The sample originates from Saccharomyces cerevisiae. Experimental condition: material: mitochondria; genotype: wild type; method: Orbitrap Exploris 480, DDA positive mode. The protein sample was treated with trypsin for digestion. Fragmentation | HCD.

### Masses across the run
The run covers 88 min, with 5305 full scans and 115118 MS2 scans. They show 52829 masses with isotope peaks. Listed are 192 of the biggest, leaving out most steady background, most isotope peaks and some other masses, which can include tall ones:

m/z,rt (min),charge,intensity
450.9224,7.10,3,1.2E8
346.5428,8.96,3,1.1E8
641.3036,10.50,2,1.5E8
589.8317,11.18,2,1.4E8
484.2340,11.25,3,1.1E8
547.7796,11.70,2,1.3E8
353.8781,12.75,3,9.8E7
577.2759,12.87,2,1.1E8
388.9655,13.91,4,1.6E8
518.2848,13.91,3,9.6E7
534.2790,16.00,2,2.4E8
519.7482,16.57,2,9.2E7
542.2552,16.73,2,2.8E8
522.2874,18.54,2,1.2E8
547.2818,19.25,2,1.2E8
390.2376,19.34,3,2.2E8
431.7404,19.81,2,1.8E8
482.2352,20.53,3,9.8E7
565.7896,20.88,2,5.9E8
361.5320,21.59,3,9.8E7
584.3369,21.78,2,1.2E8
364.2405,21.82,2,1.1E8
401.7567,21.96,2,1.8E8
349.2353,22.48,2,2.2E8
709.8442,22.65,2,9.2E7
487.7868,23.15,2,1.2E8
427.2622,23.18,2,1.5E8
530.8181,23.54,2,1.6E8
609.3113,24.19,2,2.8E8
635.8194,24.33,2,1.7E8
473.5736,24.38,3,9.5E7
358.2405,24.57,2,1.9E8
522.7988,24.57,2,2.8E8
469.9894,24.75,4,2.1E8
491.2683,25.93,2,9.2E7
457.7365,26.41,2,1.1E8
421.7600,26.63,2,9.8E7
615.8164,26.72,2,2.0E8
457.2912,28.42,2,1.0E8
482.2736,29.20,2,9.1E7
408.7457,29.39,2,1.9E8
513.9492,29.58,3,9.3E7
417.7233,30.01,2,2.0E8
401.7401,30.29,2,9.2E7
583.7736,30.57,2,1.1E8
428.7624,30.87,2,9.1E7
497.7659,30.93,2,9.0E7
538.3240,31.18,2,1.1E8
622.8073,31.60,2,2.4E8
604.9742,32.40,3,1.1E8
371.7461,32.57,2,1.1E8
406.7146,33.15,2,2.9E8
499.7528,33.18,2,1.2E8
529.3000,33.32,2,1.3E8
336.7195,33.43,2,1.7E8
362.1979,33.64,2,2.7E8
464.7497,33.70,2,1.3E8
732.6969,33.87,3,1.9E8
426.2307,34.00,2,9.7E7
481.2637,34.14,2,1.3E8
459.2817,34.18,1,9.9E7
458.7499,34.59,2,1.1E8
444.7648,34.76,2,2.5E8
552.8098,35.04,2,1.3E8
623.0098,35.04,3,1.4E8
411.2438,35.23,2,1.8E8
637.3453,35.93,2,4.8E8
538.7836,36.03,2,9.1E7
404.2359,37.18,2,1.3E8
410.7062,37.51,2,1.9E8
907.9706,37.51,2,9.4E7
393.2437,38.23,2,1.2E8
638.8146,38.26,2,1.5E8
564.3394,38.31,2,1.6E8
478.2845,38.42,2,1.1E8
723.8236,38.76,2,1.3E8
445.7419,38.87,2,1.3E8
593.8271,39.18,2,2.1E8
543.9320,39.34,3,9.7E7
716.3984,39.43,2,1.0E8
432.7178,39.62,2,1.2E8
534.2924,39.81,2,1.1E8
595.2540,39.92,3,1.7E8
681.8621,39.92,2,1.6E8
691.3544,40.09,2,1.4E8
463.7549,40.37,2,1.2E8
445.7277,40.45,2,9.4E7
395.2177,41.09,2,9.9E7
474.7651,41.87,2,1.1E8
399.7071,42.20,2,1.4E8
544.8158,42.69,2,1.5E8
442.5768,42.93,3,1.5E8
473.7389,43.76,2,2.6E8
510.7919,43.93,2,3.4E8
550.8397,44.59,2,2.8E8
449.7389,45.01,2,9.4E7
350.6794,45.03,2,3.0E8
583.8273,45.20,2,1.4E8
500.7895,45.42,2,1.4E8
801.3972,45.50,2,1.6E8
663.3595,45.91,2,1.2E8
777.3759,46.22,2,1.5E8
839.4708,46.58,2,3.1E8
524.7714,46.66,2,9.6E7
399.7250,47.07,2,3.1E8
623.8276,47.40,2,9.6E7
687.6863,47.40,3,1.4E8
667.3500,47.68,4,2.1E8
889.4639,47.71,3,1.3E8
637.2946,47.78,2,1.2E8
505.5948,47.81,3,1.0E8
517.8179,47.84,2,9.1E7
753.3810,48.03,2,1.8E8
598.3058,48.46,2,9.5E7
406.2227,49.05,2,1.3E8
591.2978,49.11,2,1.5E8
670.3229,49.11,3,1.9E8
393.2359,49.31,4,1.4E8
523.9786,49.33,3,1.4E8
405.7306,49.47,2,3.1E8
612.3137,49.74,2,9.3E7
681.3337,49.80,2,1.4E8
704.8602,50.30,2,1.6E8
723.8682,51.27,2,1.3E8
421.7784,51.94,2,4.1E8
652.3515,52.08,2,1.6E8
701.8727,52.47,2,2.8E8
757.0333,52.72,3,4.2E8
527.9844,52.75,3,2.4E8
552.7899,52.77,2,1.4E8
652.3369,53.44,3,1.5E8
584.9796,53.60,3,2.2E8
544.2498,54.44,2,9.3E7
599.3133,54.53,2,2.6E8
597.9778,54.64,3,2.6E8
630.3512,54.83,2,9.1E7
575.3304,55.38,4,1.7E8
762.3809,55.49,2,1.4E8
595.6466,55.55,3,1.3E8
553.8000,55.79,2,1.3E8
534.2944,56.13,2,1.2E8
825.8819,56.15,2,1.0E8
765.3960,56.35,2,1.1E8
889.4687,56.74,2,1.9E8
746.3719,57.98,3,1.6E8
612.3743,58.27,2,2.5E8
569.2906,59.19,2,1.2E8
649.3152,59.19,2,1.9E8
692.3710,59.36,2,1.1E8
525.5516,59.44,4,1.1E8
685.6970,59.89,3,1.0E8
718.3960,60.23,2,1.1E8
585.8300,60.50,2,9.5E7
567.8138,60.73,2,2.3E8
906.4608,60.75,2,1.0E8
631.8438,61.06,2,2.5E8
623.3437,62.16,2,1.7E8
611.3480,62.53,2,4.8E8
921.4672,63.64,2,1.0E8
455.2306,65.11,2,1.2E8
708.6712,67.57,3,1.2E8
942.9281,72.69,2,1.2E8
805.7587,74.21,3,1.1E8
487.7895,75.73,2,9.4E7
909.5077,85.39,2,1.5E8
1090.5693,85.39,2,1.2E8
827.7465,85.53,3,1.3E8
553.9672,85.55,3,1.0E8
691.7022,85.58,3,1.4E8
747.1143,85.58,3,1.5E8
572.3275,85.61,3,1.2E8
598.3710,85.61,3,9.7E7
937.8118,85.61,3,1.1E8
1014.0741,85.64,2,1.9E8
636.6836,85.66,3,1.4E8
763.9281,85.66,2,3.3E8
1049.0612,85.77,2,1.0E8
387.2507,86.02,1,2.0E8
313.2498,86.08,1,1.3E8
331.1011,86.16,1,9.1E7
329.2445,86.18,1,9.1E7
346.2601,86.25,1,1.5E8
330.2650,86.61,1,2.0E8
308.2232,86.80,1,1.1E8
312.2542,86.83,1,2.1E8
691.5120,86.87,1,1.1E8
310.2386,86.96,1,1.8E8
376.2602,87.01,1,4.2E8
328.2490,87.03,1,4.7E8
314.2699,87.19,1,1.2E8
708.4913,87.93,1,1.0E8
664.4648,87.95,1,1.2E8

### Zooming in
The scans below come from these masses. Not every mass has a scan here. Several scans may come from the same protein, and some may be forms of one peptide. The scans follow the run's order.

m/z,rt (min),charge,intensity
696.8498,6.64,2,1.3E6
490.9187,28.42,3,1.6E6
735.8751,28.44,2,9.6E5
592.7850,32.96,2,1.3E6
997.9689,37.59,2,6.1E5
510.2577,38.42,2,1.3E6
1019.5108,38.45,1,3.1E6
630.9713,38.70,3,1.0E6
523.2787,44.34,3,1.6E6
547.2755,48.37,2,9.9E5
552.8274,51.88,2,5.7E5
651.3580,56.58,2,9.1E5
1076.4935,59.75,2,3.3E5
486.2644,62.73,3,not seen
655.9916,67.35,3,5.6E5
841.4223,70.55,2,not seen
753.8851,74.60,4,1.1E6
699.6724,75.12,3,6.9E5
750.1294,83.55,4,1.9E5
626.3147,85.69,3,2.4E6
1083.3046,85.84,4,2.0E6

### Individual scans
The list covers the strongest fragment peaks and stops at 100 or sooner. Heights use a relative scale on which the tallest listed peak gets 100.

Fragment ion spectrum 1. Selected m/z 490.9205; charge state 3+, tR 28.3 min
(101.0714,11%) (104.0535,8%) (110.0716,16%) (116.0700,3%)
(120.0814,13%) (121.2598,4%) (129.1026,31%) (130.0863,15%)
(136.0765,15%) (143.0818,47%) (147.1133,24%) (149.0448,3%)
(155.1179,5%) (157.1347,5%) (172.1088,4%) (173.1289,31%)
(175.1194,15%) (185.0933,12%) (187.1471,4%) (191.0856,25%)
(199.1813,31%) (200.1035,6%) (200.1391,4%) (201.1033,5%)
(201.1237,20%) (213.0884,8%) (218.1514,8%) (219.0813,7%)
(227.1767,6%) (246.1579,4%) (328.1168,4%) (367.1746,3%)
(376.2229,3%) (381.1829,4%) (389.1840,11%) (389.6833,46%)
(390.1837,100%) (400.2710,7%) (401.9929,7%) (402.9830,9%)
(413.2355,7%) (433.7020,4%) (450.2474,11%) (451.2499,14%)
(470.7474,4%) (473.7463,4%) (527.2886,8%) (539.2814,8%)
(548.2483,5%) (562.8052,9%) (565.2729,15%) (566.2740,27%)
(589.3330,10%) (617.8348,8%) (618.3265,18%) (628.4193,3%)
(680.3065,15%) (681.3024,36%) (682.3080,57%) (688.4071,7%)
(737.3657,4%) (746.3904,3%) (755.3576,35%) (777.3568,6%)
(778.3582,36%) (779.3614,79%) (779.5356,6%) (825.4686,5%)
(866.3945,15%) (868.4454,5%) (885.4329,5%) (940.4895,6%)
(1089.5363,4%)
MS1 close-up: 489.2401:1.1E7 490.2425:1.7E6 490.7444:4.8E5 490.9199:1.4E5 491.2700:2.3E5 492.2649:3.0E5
Possible sequences:
  SMQAIDHVVNSAAK: 99%
Protein: Pyruvate dehydrogenase E1 component subunit beta, mitochondrial (PDB1, P32473)
Marked peaks:
101.07 Imm-Q
104.05 Imm-M
110.07 Imm-H
129.10 y1-H2O
130.09 y1-NH3
147.11 y1
191.09 a2
200.14 y2-H2O
201.12 y2-NH3
218.15 y2
219.08 b2
376.22 y4
413.24 y8++
470.75 y9++
527.29 y10++
562.81 y11++
589.33 y6
617.83 y12-H2O++
618.33 y12-NH3++
688.41 y7
825.47 y8
940.49 y9

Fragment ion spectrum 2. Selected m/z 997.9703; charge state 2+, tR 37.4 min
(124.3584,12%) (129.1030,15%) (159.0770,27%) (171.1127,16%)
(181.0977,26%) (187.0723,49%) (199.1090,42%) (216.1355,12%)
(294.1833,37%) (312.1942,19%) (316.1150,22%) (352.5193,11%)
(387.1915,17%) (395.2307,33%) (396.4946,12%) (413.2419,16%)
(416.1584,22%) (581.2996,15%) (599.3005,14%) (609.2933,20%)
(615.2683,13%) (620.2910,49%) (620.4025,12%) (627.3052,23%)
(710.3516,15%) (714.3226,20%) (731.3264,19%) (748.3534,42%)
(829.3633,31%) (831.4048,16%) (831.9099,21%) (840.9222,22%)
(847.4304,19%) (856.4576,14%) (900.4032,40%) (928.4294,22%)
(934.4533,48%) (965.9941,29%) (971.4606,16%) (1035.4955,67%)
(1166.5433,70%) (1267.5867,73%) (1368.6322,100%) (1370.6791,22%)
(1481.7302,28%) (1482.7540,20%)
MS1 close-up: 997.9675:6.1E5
Possible sequences:
  GEEPTLTTMTSVQTNEEK: 99%
Protein: Protein MSS18 (MSS18, P08593)
Marked peaks:
129.10 y1-H2O
159.08 a2
171.11 int(PT-CO)
181.10 int(PT-H2O)
187.07 b2
199.11 int(PT)
294.18 int(PTL-H2O)
312.19 int(PTL)
316.12 b3
387.19 y3-H2O
413.24 int(PTLT)
609.29 b6-H2O
620.29 y5
627.31 b6
710.35 b7-H2O
731.33 y6-NH3
748.35 y6
831.40 y15-H2O++
831.91 y15-NH3++
847.43 y7
934.45 y8
1035.50 y9
1166.54 y10
1267.59 y11
1368.63 y12
1481.73 y13

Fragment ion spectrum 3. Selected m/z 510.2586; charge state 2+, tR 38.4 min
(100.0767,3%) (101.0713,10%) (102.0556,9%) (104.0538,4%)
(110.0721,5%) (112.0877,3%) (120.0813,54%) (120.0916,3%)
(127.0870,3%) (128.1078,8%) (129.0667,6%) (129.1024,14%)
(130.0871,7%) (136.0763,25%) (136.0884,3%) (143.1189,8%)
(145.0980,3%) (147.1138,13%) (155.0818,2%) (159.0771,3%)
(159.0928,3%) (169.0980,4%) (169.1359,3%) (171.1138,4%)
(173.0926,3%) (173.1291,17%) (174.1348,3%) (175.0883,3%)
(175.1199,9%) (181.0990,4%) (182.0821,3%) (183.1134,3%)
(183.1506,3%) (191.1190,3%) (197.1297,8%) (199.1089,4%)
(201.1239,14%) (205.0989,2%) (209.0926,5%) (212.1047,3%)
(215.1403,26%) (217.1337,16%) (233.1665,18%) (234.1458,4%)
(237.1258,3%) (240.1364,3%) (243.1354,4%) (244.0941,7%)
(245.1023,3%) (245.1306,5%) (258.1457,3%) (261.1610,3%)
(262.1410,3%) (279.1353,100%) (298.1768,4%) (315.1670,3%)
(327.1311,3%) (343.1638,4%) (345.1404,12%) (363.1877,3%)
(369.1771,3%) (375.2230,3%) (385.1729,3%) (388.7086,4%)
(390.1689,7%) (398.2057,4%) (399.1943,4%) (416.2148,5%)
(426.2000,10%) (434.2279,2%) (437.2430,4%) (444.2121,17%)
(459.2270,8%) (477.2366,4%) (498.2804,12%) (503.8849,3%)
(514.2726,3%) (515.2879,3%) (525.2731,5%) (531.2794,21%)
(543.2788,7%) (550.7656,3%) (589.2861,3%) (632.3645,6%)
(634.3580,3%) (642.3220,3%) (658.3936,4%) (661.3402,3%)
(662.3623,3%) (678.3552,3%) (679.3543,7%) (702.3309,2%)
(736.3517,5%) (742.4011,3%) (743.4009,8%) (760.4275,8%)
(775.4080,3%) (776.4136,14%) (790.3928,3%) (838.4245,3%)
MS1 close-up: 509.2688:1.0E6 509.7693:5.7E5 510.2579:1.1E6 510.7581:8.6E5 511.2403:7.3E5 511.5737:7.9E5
Possible sequences:
  VTGADVPTPY: 99%
Protein: Pyruvate dehydrogenase E1 component subunit beta, mitochondrial (PDB1, P32473)
Marked peaks:
136.08 Imm-Y
173.13 a2
174.13 a2 13C
182.08 y1
183.11 b2-H2O
201.12 b2
240.14 b3-H2O
244.09 int(GAD)
258.15 b3
279.14 y2
298.18 int(VPT)
343.16 int(GADV)
345.14 int(TGAD)
416.21 a5
426.20 b5-H2O
444.21 b5
459.23 y4-H2O
477.24 y4
515.29 a6
525.27 b6-H2O
543.28 b6

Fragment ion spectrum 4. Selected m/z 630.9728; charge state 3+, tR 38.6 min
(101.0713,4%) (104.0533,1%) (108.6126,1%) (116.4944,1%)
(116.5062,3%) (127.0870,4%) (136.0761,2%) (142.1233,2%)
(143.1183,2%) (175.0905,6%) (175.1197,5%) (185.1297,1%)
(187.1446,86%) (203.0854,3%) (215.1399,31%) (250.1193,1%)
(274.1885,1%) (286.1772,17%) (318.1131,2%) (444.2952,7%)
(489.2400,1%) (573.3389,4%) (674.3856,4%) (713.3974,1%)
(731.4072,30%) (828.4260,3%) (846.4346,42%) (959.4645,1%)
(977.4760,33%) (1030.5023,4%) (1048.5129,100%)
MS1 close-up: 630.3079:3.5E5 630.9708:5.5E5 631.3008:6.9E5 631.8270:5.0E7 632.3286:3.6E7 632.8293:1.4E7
Possible sequences:
  NYDVLVDEHSTPSVGMK: 60%
  other: 40%
Protein: Protein MSS18 (MSS18, P08593), if the peptide is right
Marked peaks:
104.05 Imm-M
136.08 Imm-Y
250.12 a2

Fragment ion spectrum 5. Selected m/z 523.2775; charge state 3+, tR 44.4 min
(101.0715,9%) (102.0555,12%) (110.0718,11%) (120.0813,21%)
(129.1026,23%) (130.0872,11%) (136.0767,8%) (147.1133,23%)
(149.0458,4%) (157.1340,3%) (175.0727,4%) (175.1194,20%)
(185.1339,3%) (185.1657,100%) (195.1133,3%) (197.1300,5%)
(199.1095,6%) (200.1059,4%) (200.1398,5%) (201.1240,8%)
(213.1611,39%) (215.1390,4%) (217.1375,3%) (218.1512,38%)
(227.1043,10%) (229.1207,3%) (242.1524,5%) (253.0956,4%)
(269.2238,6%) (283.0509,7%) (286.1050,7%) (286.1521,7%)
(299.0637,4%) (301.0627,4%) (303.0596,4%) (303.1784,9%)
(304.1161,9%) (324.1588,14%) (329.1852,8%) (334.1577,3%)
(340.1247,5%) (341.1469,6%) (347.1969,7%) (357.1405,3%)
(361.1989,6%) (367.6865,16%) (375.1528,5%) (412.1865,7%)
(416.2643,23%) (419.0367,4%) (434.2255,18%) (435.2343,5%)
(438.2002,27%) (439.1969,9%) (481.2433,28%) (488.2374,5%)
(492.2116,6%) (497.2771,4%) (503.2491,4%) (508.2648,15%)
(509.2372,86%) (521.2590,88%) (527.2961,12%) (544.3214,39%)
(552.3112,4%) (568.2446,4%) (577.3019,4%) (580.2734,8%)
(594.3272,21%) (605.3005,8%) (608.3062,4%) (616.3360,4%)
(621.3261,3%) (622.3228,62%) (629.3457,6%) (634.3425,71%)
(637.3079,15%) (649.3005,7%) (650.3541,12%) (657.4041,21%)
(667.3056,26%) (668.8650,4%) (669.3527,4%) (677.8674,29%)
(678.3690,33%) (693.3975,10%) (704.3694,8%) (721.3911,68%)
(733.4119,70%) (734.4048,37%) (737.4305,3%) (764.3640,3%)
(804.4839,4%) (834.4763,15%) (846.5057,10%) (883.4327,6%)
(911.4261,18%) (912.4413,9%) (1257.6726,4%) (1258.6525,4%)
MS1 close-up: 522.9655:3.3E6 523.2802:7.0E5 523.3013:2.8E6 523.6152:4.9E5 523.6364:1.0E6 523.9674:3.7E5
Possible sequences:
  VEVHDSPFLQLQR: 90%
Protein: Protein MSS18 (MSS18, P08593)
Marked peaks:
101.07 Imm-Q
102.06 Imm-E
110.07 Imm-H
120.08 Imm-F
175.12 y1
201.12 a2
229.12 b2
286.15 y2-NH3
303.18 y2
334.16 b6++
416.26 y3
527.30 y4-NH3
544.32 y4
580.27 b5
649.30 b6-H2O
657.40 y5
667.31 b6
764.36 b7
804.48 y6
883.43 a8
911.43 b8

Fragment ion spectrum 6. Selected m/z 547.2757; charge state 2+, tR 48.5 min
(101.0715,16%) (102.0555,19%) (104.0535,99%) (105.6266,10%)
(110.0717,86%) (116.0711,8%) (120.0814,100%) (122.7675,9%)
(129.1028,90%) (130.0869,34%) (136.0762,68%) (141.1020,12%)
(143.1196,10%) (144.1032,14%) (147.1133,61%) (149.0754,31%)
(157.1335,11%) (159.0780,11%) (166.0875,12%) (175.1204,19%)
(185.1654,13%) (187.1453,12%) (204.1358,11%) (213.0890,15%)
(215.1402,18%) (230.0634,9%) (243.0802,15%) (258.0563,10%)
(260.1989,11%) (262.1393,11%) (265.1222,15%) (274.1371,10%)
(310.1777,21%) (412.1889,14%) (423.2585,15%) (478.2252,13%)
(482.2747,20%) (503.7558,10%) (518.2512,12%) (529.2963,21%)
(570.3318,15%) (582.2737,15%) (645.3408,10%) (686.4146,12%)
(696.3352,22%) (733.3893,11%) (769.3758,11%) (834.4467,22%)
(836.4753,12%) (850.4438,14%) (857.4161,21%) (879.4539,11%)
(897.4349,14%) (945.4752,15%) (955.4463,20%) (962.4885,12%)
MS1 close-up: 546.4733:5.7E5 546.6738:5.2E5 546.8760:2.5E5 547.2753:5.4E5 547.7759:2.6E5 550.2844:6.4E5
Possible sequences:
  MQTYFLYK: 99%
Protein: tRNA-splicing endonuclease subunit SEN34 (SEN34, P39707)
Marked peaks:
101.07 Imm-Q
104.05 Imm-M
120.08 Imm-F
129.10 y1-H2O
130.09 y1-NH3
136.08 Imm-Y
147.11 y1
243.08 b2-NH3
310.18 y2
412.19 int(TYF)
423.26 y3
570.33 y4
733.39 y5
834.45 y6
945.48 y7-NH3
962.49 y7

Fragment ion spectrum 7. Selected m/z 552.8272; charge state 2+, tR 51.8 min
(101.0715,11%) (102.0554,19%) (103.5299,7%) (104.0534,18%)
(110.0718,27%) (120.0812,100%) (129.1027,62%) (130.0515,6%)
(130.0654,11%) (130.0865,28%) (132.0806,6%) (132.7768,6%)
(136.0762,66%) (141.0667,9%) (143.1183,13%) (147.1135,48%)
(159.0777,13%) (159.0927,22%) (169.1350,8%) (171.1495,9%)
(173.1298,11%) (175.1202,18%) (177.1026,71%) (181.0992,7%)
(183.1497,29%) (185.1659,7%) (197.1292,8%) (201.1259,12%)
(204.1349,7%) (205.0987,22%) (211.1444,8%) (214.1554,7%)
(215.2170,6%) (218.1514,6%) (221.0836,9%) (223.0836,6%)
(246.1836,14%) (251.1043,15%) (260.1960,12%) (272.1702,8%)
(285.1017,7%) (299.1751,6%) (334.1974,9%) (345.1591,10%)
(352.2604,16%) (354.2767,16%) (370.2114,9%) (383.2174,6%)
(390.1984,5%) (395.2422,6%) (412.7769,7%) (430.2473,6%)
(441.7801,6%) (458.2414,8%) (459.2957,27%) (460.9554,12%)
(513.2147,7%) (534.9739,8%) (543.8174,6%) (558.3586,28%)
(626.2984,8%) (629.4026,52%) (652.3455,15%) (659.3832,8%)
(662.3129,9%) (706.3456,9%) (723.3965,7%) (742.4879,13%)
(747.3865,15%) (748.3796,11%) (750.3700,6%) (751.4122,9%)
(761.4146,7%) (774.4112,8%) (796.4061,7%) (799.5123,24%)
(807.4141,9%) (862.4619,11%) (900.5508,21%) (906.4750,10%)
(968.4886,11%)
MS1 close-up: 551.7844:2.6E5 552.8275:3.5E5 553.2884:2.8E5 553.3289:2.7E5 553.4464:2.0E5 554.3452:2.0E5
Possible sequences:
  GFTGLAVGAALK: 99%
Protein: Pyruvate dehydrogenase E1 component subunit beta, mitochondrial (PDB1, P32473)
Marked peaks:
120.08 Imm-F
129.10 y1-H2O
130.09 y1-NH3
147.11 y1
177.10 a2
205.10 b2
260.20 y2
299.18 int(AVGA)
345.16 b4-H2O
441.78 y10-H2O++
458.24 b5-H2O
459.30 y5
543.82 precursor-H2O++
558.36 y6
629.40 y7
742.49 y8
774.41 b9
799.51 y9
900.55 y10

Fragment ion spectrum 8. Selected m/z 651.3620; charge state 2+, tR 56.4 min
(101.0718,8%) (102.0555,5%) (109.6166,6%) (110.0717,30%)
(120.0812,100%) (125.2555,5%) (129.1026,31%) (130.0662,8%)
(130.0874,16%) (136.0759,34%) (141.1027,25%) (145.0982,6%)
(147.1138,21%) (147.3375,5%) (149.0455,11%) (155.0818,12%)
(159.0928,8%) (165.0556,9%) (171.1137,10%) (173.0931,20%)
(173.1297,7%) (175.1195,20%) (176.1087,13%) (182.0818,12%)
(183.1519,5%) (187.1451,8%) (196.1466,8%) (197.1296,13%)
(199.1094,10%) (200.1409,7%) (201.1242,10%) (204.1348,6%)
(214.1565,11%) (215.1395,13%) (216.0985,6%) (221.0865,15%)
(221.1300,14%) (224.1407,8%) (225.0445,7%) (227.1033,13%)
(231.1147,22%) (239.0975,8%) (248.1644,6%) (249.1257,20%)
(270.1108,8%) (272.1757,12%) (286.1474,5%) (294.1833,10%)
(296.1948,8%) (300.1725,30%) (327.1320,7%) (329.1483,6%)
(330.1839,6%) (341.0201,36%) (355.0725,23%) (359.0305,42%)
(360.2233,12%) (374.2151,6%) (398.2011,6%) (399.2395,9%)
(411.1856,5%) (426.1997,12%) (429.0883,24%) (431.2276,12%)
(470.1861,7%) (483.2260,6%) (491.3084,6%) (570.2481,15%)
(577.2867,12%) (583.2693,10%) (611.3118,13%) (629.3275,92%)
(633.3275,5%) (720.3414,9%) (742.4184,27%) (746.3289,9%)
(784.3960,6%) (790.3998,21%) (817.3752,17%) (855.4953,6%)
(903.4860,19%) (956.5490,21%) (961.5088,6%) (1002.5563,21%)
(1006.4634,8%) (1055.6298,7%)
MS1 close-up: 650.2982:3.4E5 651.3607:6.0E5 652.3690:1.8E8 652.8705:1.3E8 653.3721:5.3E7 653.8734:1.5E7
Possible sequences:
  LWVIGGVAEETK: 90%
Protein: tRNA-splicing endonuclease subunit SEN34 (SEN34, P39707)
Marked peaks:
102.06 Imm-E
129.10 y1-H2O
130.09 y1-NH3
147.11 y1
159.09 Imm-W
248.16 y2
272.18 a2
300.17 b2
399.24 b3
577.29 y5
790.40 y8
903.49 y9
1002.56 y10

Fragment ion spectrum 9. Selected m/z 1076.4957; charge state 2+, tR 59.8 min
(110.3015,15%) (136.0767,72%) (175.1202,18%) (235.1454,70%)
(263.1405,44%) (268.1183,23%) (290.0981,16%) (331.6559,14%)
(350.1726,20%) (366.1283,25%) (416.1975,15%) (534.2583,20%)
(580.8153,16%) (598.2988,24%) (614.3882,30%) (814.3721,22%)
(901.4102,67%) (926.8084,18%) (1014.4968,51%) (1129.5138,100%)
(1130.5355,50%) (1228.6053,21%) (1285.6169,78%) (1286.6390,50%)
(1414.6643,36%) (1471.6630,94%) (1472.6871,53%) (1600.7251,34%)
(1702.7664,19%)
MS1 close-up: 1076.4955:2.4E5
Possible sequences:
  YVSTTEGEGVDISSEEFFR: 99%
Protein: Protein MSS18 (MSS18, P08593)
Marked peaks:
136.08 Imm-Y
175.12 y1
235.15 a2
263.14 b2
350.17 b3
534.26 b5-H2O
598.30 y4
814.37 y6
901.41 y7
1014.50 y8
1129.51 y9
1228.61 y10
1285.62 y11
1414.66 y12
1471.66 y13
1600.73 y14

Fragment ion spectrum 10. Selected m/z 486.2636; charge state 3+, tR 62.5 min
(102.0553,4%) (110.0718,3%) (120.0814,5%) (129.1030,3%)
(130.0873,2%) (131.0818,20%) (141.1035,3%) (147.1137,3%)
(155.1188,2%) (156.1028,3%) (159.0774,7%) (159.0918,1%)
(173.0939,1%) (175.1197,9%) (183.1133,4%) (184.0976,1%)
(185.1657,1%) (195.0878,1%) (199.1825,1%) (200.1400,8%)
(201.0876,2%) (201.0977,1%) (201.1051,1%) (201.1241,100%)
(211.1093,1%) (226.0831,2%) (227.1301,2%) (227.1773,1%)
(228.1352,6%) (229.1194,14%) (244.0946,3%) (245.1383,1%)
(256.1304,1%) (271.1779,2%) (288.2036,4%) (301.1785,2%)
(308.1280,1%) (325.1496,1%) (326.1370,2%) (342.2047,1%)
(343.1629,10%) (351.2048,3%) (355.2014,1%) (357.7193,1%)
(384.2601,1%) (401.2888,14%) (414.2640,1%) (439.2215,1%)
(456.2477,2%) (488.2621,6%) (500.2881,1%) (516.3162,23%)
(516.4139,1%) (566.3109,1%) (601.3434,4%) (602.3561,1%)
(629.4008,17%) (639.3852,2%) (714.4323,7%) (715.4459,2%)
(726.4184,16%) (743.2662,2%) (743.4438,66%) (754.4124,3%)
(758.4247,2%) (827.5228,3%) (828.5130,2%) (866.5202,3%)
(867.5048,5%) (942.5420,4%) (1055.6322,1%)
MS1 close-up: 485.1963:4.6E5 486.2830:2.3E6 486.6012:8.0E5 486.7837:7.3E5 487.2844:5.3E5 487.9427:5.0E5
Possible sequences:
  SAENLDILLHGFK: 90%
Protein: Protein MSS18 (MSS18, P08593)
Marked peaks:
102.06 Imm-E
110.07 Imm-H
120.08 Imm-F
129.10 y1-H2O
130.09 y1-NH3
131.08 a2
147.11 y1
159.08 b2
301.18 y5++
351.20 y3
357.72 y6++
414.26 y7++
488.26 y4
601.34 y5
714.43 y6
827.52 y7
942.54 y8
1055.63 y9

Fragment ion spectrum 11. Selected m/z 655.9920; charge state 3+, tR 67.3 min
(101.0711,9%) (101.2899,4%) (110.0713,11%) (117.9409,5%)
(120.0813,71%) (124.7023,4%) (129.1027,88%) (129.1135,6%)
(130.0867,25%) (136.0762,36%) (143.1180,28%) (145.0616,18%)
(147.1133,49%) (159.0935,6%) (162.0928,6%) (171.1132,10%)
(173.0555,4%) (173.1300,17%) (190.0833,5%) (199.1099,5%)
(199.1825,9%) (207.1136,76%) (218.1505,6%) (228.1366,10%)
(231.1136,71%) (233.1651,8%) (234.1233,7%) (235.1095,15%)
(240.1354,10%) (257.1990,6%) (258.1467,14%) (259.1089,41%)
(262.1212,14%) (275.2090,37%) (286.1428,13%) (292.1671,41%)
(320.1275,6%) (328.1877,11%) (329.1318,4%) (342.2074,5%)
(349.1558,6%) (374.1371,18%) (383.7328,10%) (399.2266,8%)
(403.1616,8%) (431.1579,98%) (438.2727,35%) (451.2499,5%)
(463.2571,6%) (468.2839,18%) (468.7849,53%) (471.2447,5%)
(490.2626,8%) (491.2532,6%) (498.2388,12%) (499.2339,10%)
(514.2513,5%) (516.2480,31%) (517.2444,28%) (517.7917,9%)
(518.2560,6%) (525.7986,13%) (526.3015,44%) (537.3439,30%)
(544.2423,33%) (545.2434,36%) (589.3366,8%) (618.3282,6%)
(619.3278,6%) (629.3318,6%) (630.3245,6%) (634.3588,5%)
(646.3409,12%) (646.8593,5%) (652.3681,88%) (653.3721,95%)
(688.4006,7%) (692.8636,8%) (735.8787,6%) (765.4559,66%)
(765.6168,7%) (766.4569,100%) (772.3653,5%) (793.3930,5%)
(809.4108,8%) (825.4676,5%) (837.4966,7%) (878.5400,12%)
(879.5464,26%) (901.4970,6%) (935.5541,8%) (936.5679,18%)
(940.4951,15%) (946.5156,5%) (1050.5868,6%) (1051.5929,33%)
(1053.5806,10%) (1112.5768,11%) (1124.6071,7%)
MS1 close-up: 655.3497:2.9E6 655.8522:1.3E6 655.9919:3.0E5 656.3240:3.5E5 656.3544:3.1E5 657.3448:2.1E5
Against scan 1, this peptide measures about 495.21 Da heavier. The peaks in common include that scan's y1, y2, y6, y7, y8 and y9.
Possible sequences:
  SFNFSMQAIDHVVNSAAK: 99%
Protein: Pyruvate dehydrogenase E1 component subunit beta, mitochondrial (PDB1, P32473)
Marked peaks:
101.07 Imm-Q
110.07 Imm-H
120.08 Imm-F
129.10 y1-H2O
130.09 y1-NH3
147.11 y1
207.11 a2
218.15 y2
235.11 b2
349.16 b3
490.26 y5
589.34 y6
618.33 y12-NH3++
688.40 y7
735.88 y14++
809.41 y15++
825.47 y8
940.50 y9
1053.58 y10
1124.61 y11

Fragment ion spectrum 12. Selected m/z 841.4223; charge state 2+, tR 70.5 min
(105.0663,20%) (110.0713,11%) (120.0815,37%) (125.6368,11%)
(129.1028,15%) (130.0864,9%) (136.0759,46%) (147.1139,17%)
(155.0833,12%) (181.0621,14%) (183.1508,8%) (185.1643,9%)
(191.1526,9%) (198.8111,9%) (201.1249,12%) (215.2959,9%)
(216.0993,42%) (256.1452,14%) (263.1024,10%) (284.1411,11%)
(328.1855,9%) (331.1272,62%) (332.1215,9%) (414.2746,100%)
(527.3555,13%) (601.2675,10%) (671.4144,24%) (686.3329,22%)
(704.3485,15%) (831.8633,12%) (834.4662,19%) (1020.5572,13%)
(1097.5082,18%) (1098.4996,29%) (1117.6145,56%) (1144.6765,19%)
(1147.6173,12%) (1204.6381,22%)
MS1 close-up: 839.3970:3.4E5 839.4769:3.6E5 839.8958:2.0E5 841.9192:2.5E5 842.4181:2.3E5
Possible sequences:
  SQDFSPWYGSIPGLK: 99%
Protein: Pyruvate dehydrogenase E1 component subunit beta, mitochondrial (PDB1, P32473)
Marked peaks:
120.08 Imm-F
129.10 y1-H2O
130.09 y1-NH3
136.08 Imm-Y
147.11 y1
155.08 int(PG)
201.12 int(SI)
216.10 b2
256.15 int(PW-CO)
263.10 int(DF)
284.14 int(PW)
331.13 b3
414.27 y4
527.36 y5
671.41 y7
704.35 int(PWYGSI)
1020.56 y9
1117.61 y10
1204.64 y11

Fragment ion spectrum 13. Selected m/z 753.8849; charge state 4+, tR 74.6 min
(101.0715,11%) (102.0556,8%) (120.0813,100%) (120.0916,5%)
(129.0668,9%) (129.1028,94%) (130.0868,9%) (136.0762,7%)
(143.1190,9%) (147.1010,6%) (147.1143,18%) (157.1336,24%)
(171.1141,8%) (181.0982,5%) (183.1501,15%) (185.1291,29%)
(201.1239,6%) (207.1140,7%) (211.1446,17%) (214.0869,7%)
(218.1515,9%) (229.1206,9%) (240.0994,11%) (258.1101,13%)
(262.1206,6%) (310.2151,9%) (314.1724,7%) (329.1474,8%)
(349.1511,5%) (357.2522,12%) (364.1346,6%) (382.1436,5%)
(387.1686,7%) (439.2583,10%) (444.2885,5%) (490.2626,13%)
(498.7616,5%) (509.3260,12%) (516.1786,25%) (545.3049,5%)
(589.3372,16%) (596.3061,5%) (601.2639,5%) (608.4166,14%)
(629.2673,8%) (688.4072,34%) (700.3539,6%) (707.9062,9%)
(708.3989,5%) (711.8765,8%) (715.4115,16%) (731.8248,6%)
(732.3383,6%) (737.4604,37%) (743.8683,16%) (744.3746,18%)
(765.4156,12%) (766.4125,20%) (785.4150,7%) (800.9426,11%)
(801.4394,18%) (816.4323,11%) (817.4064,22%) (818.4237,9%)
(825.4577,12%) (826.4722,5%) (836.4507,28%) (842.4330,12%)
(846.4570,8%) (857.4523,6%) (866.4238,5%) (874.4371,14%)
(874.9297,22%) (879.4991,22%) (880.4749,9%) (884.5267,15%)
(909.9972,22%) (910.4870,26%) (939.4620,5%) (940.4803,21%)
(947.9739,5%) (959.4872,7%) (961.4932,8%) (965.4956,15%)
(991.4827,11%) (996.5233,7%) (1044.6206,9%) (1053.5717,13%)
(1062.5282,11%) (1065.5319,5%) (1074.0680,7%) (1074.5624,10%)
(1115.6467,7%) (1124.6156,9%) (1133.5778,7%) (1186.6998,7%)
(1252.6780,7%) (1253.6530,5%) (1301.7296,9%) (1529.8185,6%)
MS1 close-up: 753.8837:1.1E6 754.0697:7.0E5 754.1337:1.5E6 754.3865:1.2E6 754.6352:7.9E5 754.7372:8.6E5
Relative to scan 11, this peptide measures about 1046.56 Da heavier. The peaks in common include that scan's y2, y5, y6, y7, y8, y9, y10 and y11.
Possible sequences:
  GLKPIVEFM(ox)SFNFSM(ox)QAIDHVVNSAAK: 99%
Protein: Pyruvate dehydrogenase E1 component subunit beta, mitochondrial (PDB1, P32473)
Marked peaks:
101.07 Imm-Q
102.06 Imm-E
120.08 Imm-F
129.10 y1-H2O
130.09 y1-NH3
143.12 a2
147.11 y1
171.11 b2
201.12 y2-NH3
218.15 y2
310.22 int(PIV)
314.17 y9+++
349.15 int(SFN)
364.13 int(FM(ox)S-H2O)
382.14 int(FM(ox)S)
439.26 int(PIVE)
490.26 y5
589.34 y6
608.42 b6
688.41 y7
700.35 y13++
711.88 y14-CH4SO++
737.46 b7
743.87 y14++
744.37 y14++ 13C
785.42 y15-CH4SO++
817.41 y15++
825.46 y8
842.43 y16-CH4SO++
874.44 y16++
884.53 b8
939.46 y17-NH3++
940.48 y9
947.97 y17++
959.49 y18-CH4SO++
991.48 y18++
1053.57 y10
1124.62 y11
1252.68 y12

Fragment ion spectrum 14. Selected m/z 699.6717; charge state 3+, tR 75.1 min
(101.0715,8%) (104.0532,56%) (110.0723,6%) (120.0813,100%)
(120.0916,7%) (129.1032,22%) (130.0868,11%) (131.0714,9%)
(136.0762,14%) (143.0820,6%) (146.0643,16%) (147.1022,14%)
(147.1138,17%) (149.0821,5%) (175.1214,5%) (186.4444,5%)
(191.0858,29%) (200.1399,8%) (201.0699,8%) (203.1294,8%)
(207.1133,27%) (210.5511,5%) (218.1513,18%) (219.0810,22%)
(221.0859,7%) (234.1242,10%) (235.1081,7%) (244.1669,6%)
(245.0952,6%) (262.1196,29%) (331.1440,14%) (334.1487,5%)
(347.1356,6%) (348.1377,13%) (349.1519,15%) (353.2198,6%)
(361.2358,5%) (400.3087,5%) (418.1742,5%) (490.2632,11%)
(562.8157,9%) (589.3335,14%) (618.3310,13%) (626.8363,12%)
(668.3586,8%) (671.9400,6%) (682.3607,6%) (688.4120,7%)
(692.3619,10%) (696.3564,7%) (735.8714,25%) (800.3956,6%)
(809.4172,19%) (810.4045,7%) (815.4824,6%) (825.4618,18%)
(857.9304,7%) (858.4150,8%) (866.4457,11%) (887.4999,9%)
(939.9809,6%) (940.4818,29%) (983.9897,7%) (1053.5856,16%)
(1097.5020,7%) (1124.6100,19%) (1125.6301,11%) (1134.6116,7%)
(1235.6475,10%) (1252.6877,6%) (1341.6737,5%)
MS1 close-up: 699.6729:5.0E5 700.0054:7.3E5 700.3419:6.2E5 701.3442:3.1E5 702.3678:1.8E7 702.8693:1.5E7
Relative to scan 11, the neutral mass is about 131.04 Da heavier. Recurring here: scan 11's y6, y7, y8, y9, y10, y11, y14++ and y15++.
Possible sequences:
  MSFNFSMQAIDHVVNSAAK: 99%
Protein: Pyruvate dehydrogenase E1 component subunit beta, mitochondrial (PDB1, P32473)
Marked peaks:
101.07 Imm-Q
104.05 Imm-M
110.07 Imm-H
120.08 Imm-F
129.10 y1-H2O
130.09 y1-NH3
143.08 int(AA)
147.11 y1
191.09 a2
200.14 y2-H2O
201.07 b2-H2O
207.11 int(SF-CO)
218.15 y2
219.08 b2
234.12 int(FN-CO)
235.11 int(SF)
262.12 int(FN)
331.14 int(MQA)
348.14 b3-H2O
349.15 int(SFN)
490.26 y5
562.82 y11++
589.33 y6
618.33 y12-NH3++
626.84 y12++
688.41 y7
692.36 y13++
735.87 y14++
800.40 y15-H2O++
809.42 y15++
825.46 y8
857.93 y16-NH3++
866.45 y16++
939.98 y17++
940.48 y9
1053.59 y10
1124.61 y11
1235.65 y12-NH3
1252.69 y12

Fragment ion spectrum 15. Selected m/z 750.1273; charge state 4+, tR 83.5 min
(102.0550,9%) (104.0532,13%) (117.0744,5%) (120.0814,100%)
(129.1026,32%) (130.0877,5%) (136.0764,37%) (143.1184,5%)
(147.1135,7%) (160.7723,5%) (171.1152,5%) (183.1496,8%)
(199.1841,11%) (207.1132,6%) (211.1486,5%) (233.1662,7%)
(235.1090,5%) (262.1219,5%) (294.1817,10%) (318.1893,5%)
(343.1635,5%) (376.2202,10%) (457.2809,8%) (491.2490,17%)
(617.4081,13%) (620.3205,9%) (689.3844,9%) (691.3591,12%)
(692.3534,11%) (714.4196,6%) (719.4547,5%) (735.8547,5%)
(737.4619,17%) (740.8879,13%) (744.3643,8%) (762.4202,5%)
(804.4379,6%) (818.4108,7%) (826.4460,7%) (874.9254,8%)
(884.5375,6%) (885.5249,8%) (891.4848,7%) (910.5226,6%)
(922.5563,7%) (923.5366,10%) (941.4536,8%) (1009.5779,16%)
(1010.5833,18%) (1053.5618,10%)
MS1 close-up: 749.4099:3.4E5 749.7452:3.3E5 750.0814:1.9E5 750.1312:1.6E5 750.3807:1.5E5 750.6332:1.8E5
Relative to scan 13, this peptide measures about 15.03 Da lighter. Recurring here: that scan's b2, b7, b8 and y1.
Possible sequences:
  GLKPIVEFMSFNFSM(ox)QAIDHVVN(deam)SAAK: 85%
  other: 15%
Protein: Pyruvate dehydrogenase E1 component subunit beta, mitochondrial (PDB1, P32473)
Marked peaks:
102.06 Imm-E
104.05 Imm-M
120.08 Imm-F
129.10 y1-H2O
130.09 y1-NH3
143.12 a2
147.11 y1
171.12 b2
207.11 int(SF-CO)
235.11 int(SF)
262.12 int(FN)
376.22 y4
491.25 y5
689.38 y7
719.45 b7-H2O
735.85 y14-NH3++
737.46 b7
744.36 y14++
826.45 y8
874.93 y16++
884.54 b8

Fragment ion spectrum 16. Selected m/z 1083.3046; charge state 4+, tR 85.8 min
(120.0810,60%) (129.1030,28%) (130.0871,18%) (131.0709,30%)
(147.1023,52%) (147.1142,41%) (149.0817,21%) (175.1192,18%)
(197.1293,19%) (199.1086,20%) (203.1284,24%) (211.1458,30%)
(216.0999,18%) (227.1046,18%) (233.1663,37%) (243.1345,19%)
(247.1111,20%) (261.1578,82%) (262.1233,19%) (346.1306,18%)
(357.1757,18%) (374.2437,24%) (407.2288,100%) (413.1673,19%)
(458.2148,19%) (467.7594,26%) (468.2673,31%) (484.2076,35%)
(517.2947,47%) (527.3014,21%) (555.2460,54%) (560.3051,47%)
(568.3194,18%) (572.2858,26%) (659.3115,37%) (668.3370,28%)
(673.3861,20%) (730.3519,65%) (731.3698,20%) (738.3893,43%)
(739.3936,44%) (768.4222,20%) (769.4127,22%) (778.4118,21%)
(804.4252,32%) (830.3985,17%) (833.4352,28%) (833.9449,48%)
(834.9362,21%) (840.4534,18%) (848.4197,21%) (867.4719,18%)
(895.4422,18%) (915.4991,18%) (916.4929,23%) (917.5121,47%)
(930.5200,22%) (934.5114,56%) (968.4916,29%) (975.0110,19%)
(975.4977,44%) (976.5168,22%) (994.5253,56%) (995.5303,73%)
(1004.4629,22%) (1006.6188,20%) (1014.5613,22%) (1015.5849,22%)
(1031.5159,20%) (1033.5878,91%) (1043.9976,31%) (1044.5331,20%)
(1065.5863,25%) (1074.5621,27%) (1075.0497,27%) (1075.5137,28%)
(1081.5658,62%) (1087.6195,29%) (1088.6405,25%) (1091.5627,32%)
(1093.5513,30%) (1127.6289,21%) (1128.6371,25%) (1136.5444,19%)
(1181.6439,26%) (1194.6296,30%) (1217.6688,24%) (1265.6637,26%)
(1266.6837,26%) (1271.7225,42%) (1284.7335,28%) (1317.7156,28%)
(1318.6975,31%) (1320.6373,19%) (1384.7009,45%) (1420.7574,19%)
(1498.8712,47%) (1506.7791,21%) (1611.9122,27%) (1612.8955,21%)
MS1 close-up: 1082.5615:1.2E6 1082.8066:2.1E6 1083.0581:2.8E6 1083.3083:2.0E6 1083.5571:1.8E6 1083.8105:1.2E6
Possible sequences:
  AAIRDPNPVVFLENELLYGESFEISEEALSPEFTLPYK via the M+3 peak: 90%
Protein: Pyruvate dehydrogenase E1 component subunit beta, mitochondrial (PDB1, P32473)
Marked peaks:
120.08 Imm-F
129.10 y1-H2O
130.09 y1-NH3
147.11 y1
357.18 int(LEN)
407.23 y3
467.76 b9++
517.29 b10++
527.30 b5
738.39 b7
739.39 b7 13C
768.42 y6
833.44 b15++
916.49 b9-H2O
934.51 b9
976.52 y8-H2O
994.53 y8
995.53 y8 13C
1015.58 b10-H2O
1033.59 b10
1044.00 y18++
1081.57 y9
1194.63 y10
1265.66 y11

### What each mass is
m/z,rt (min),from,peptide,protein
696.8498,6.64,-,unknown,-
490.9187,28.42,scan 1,SMQAIDHVVNSAAK,PDB1
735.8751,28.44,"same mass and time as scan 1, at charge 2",SMQAIDHVVNSAAK,PDB1
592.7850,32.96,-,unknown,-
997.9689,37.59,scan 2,GEEPTLTTMTSVQTNEEK,MSS18
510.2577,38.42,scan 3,VTGADVPTPY,PDB1
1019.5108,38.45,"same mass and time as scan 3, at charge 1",VTGADVPTPY,PDB1
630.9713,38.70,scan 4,NYDVLVDEHSTPSVGMK (uncertain),"MSS18, if the peptide is right"
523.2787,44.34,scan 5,VEVHDSPFLQLQR,MSS18
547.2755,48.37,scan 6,MQTYFLYK,SEN34
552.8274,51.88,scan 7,GFTGLAVGAALK,PDB1
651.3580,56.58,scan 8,LWVIGGVAEETK,SEN34
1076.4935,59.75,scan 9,YVSTTEGEGVDISSEEFFR,MSS18
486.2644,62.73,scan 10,SAENLDILLHGFK,MSS18
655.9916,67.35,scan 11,SFNFSMQAIDHVVNSAAK,PDB1
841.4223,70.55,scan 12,SQDFSPWYGSIPGLK,PDB1
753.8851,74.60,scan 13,GLKPIVEFM(ox)SFNFSM(ox)QAIDHVVNSAAK,PDB1
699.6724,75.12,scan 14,MSFNFSMQAIDHVVNSAAK,PDB1
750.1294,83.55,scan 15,GLKPIVEFMSFNFSM(ox)QAIDHVVN(deam)SAAK,PDB1
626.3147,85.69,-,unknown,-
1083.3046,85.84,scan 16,AAIRDPNPVVFLENELLYGESFEISEEALSPEFTLPYK via the M+3 peak,PDB1

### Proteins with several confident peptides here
- Scans 1, 3, 7, 11, 12, 13, 14, 15 and 16: 8 peptides of Pyruvate dehydrogenase E1 component subunit beta, mitochondrial (PDB1, P32473). These scans cover residues 97-135, 165-179, 195-232 and 331-340 of its 366 residues.
- Scans 2, 5, 9 and 10: 4 peptides of Protein MSS18 (MSS18, P08593). These scans cover residues 96-113, 132-144, 157-175 and 247-259 of its 268 residues. Scan 4 may belong here too.
- Scans 6 and 8: 2 peptides of tRNA-splicing endonuclease subunit SEN34 (SEN34, P39707). These scans cover residues 180-187 and 251-262 of its 275 residues.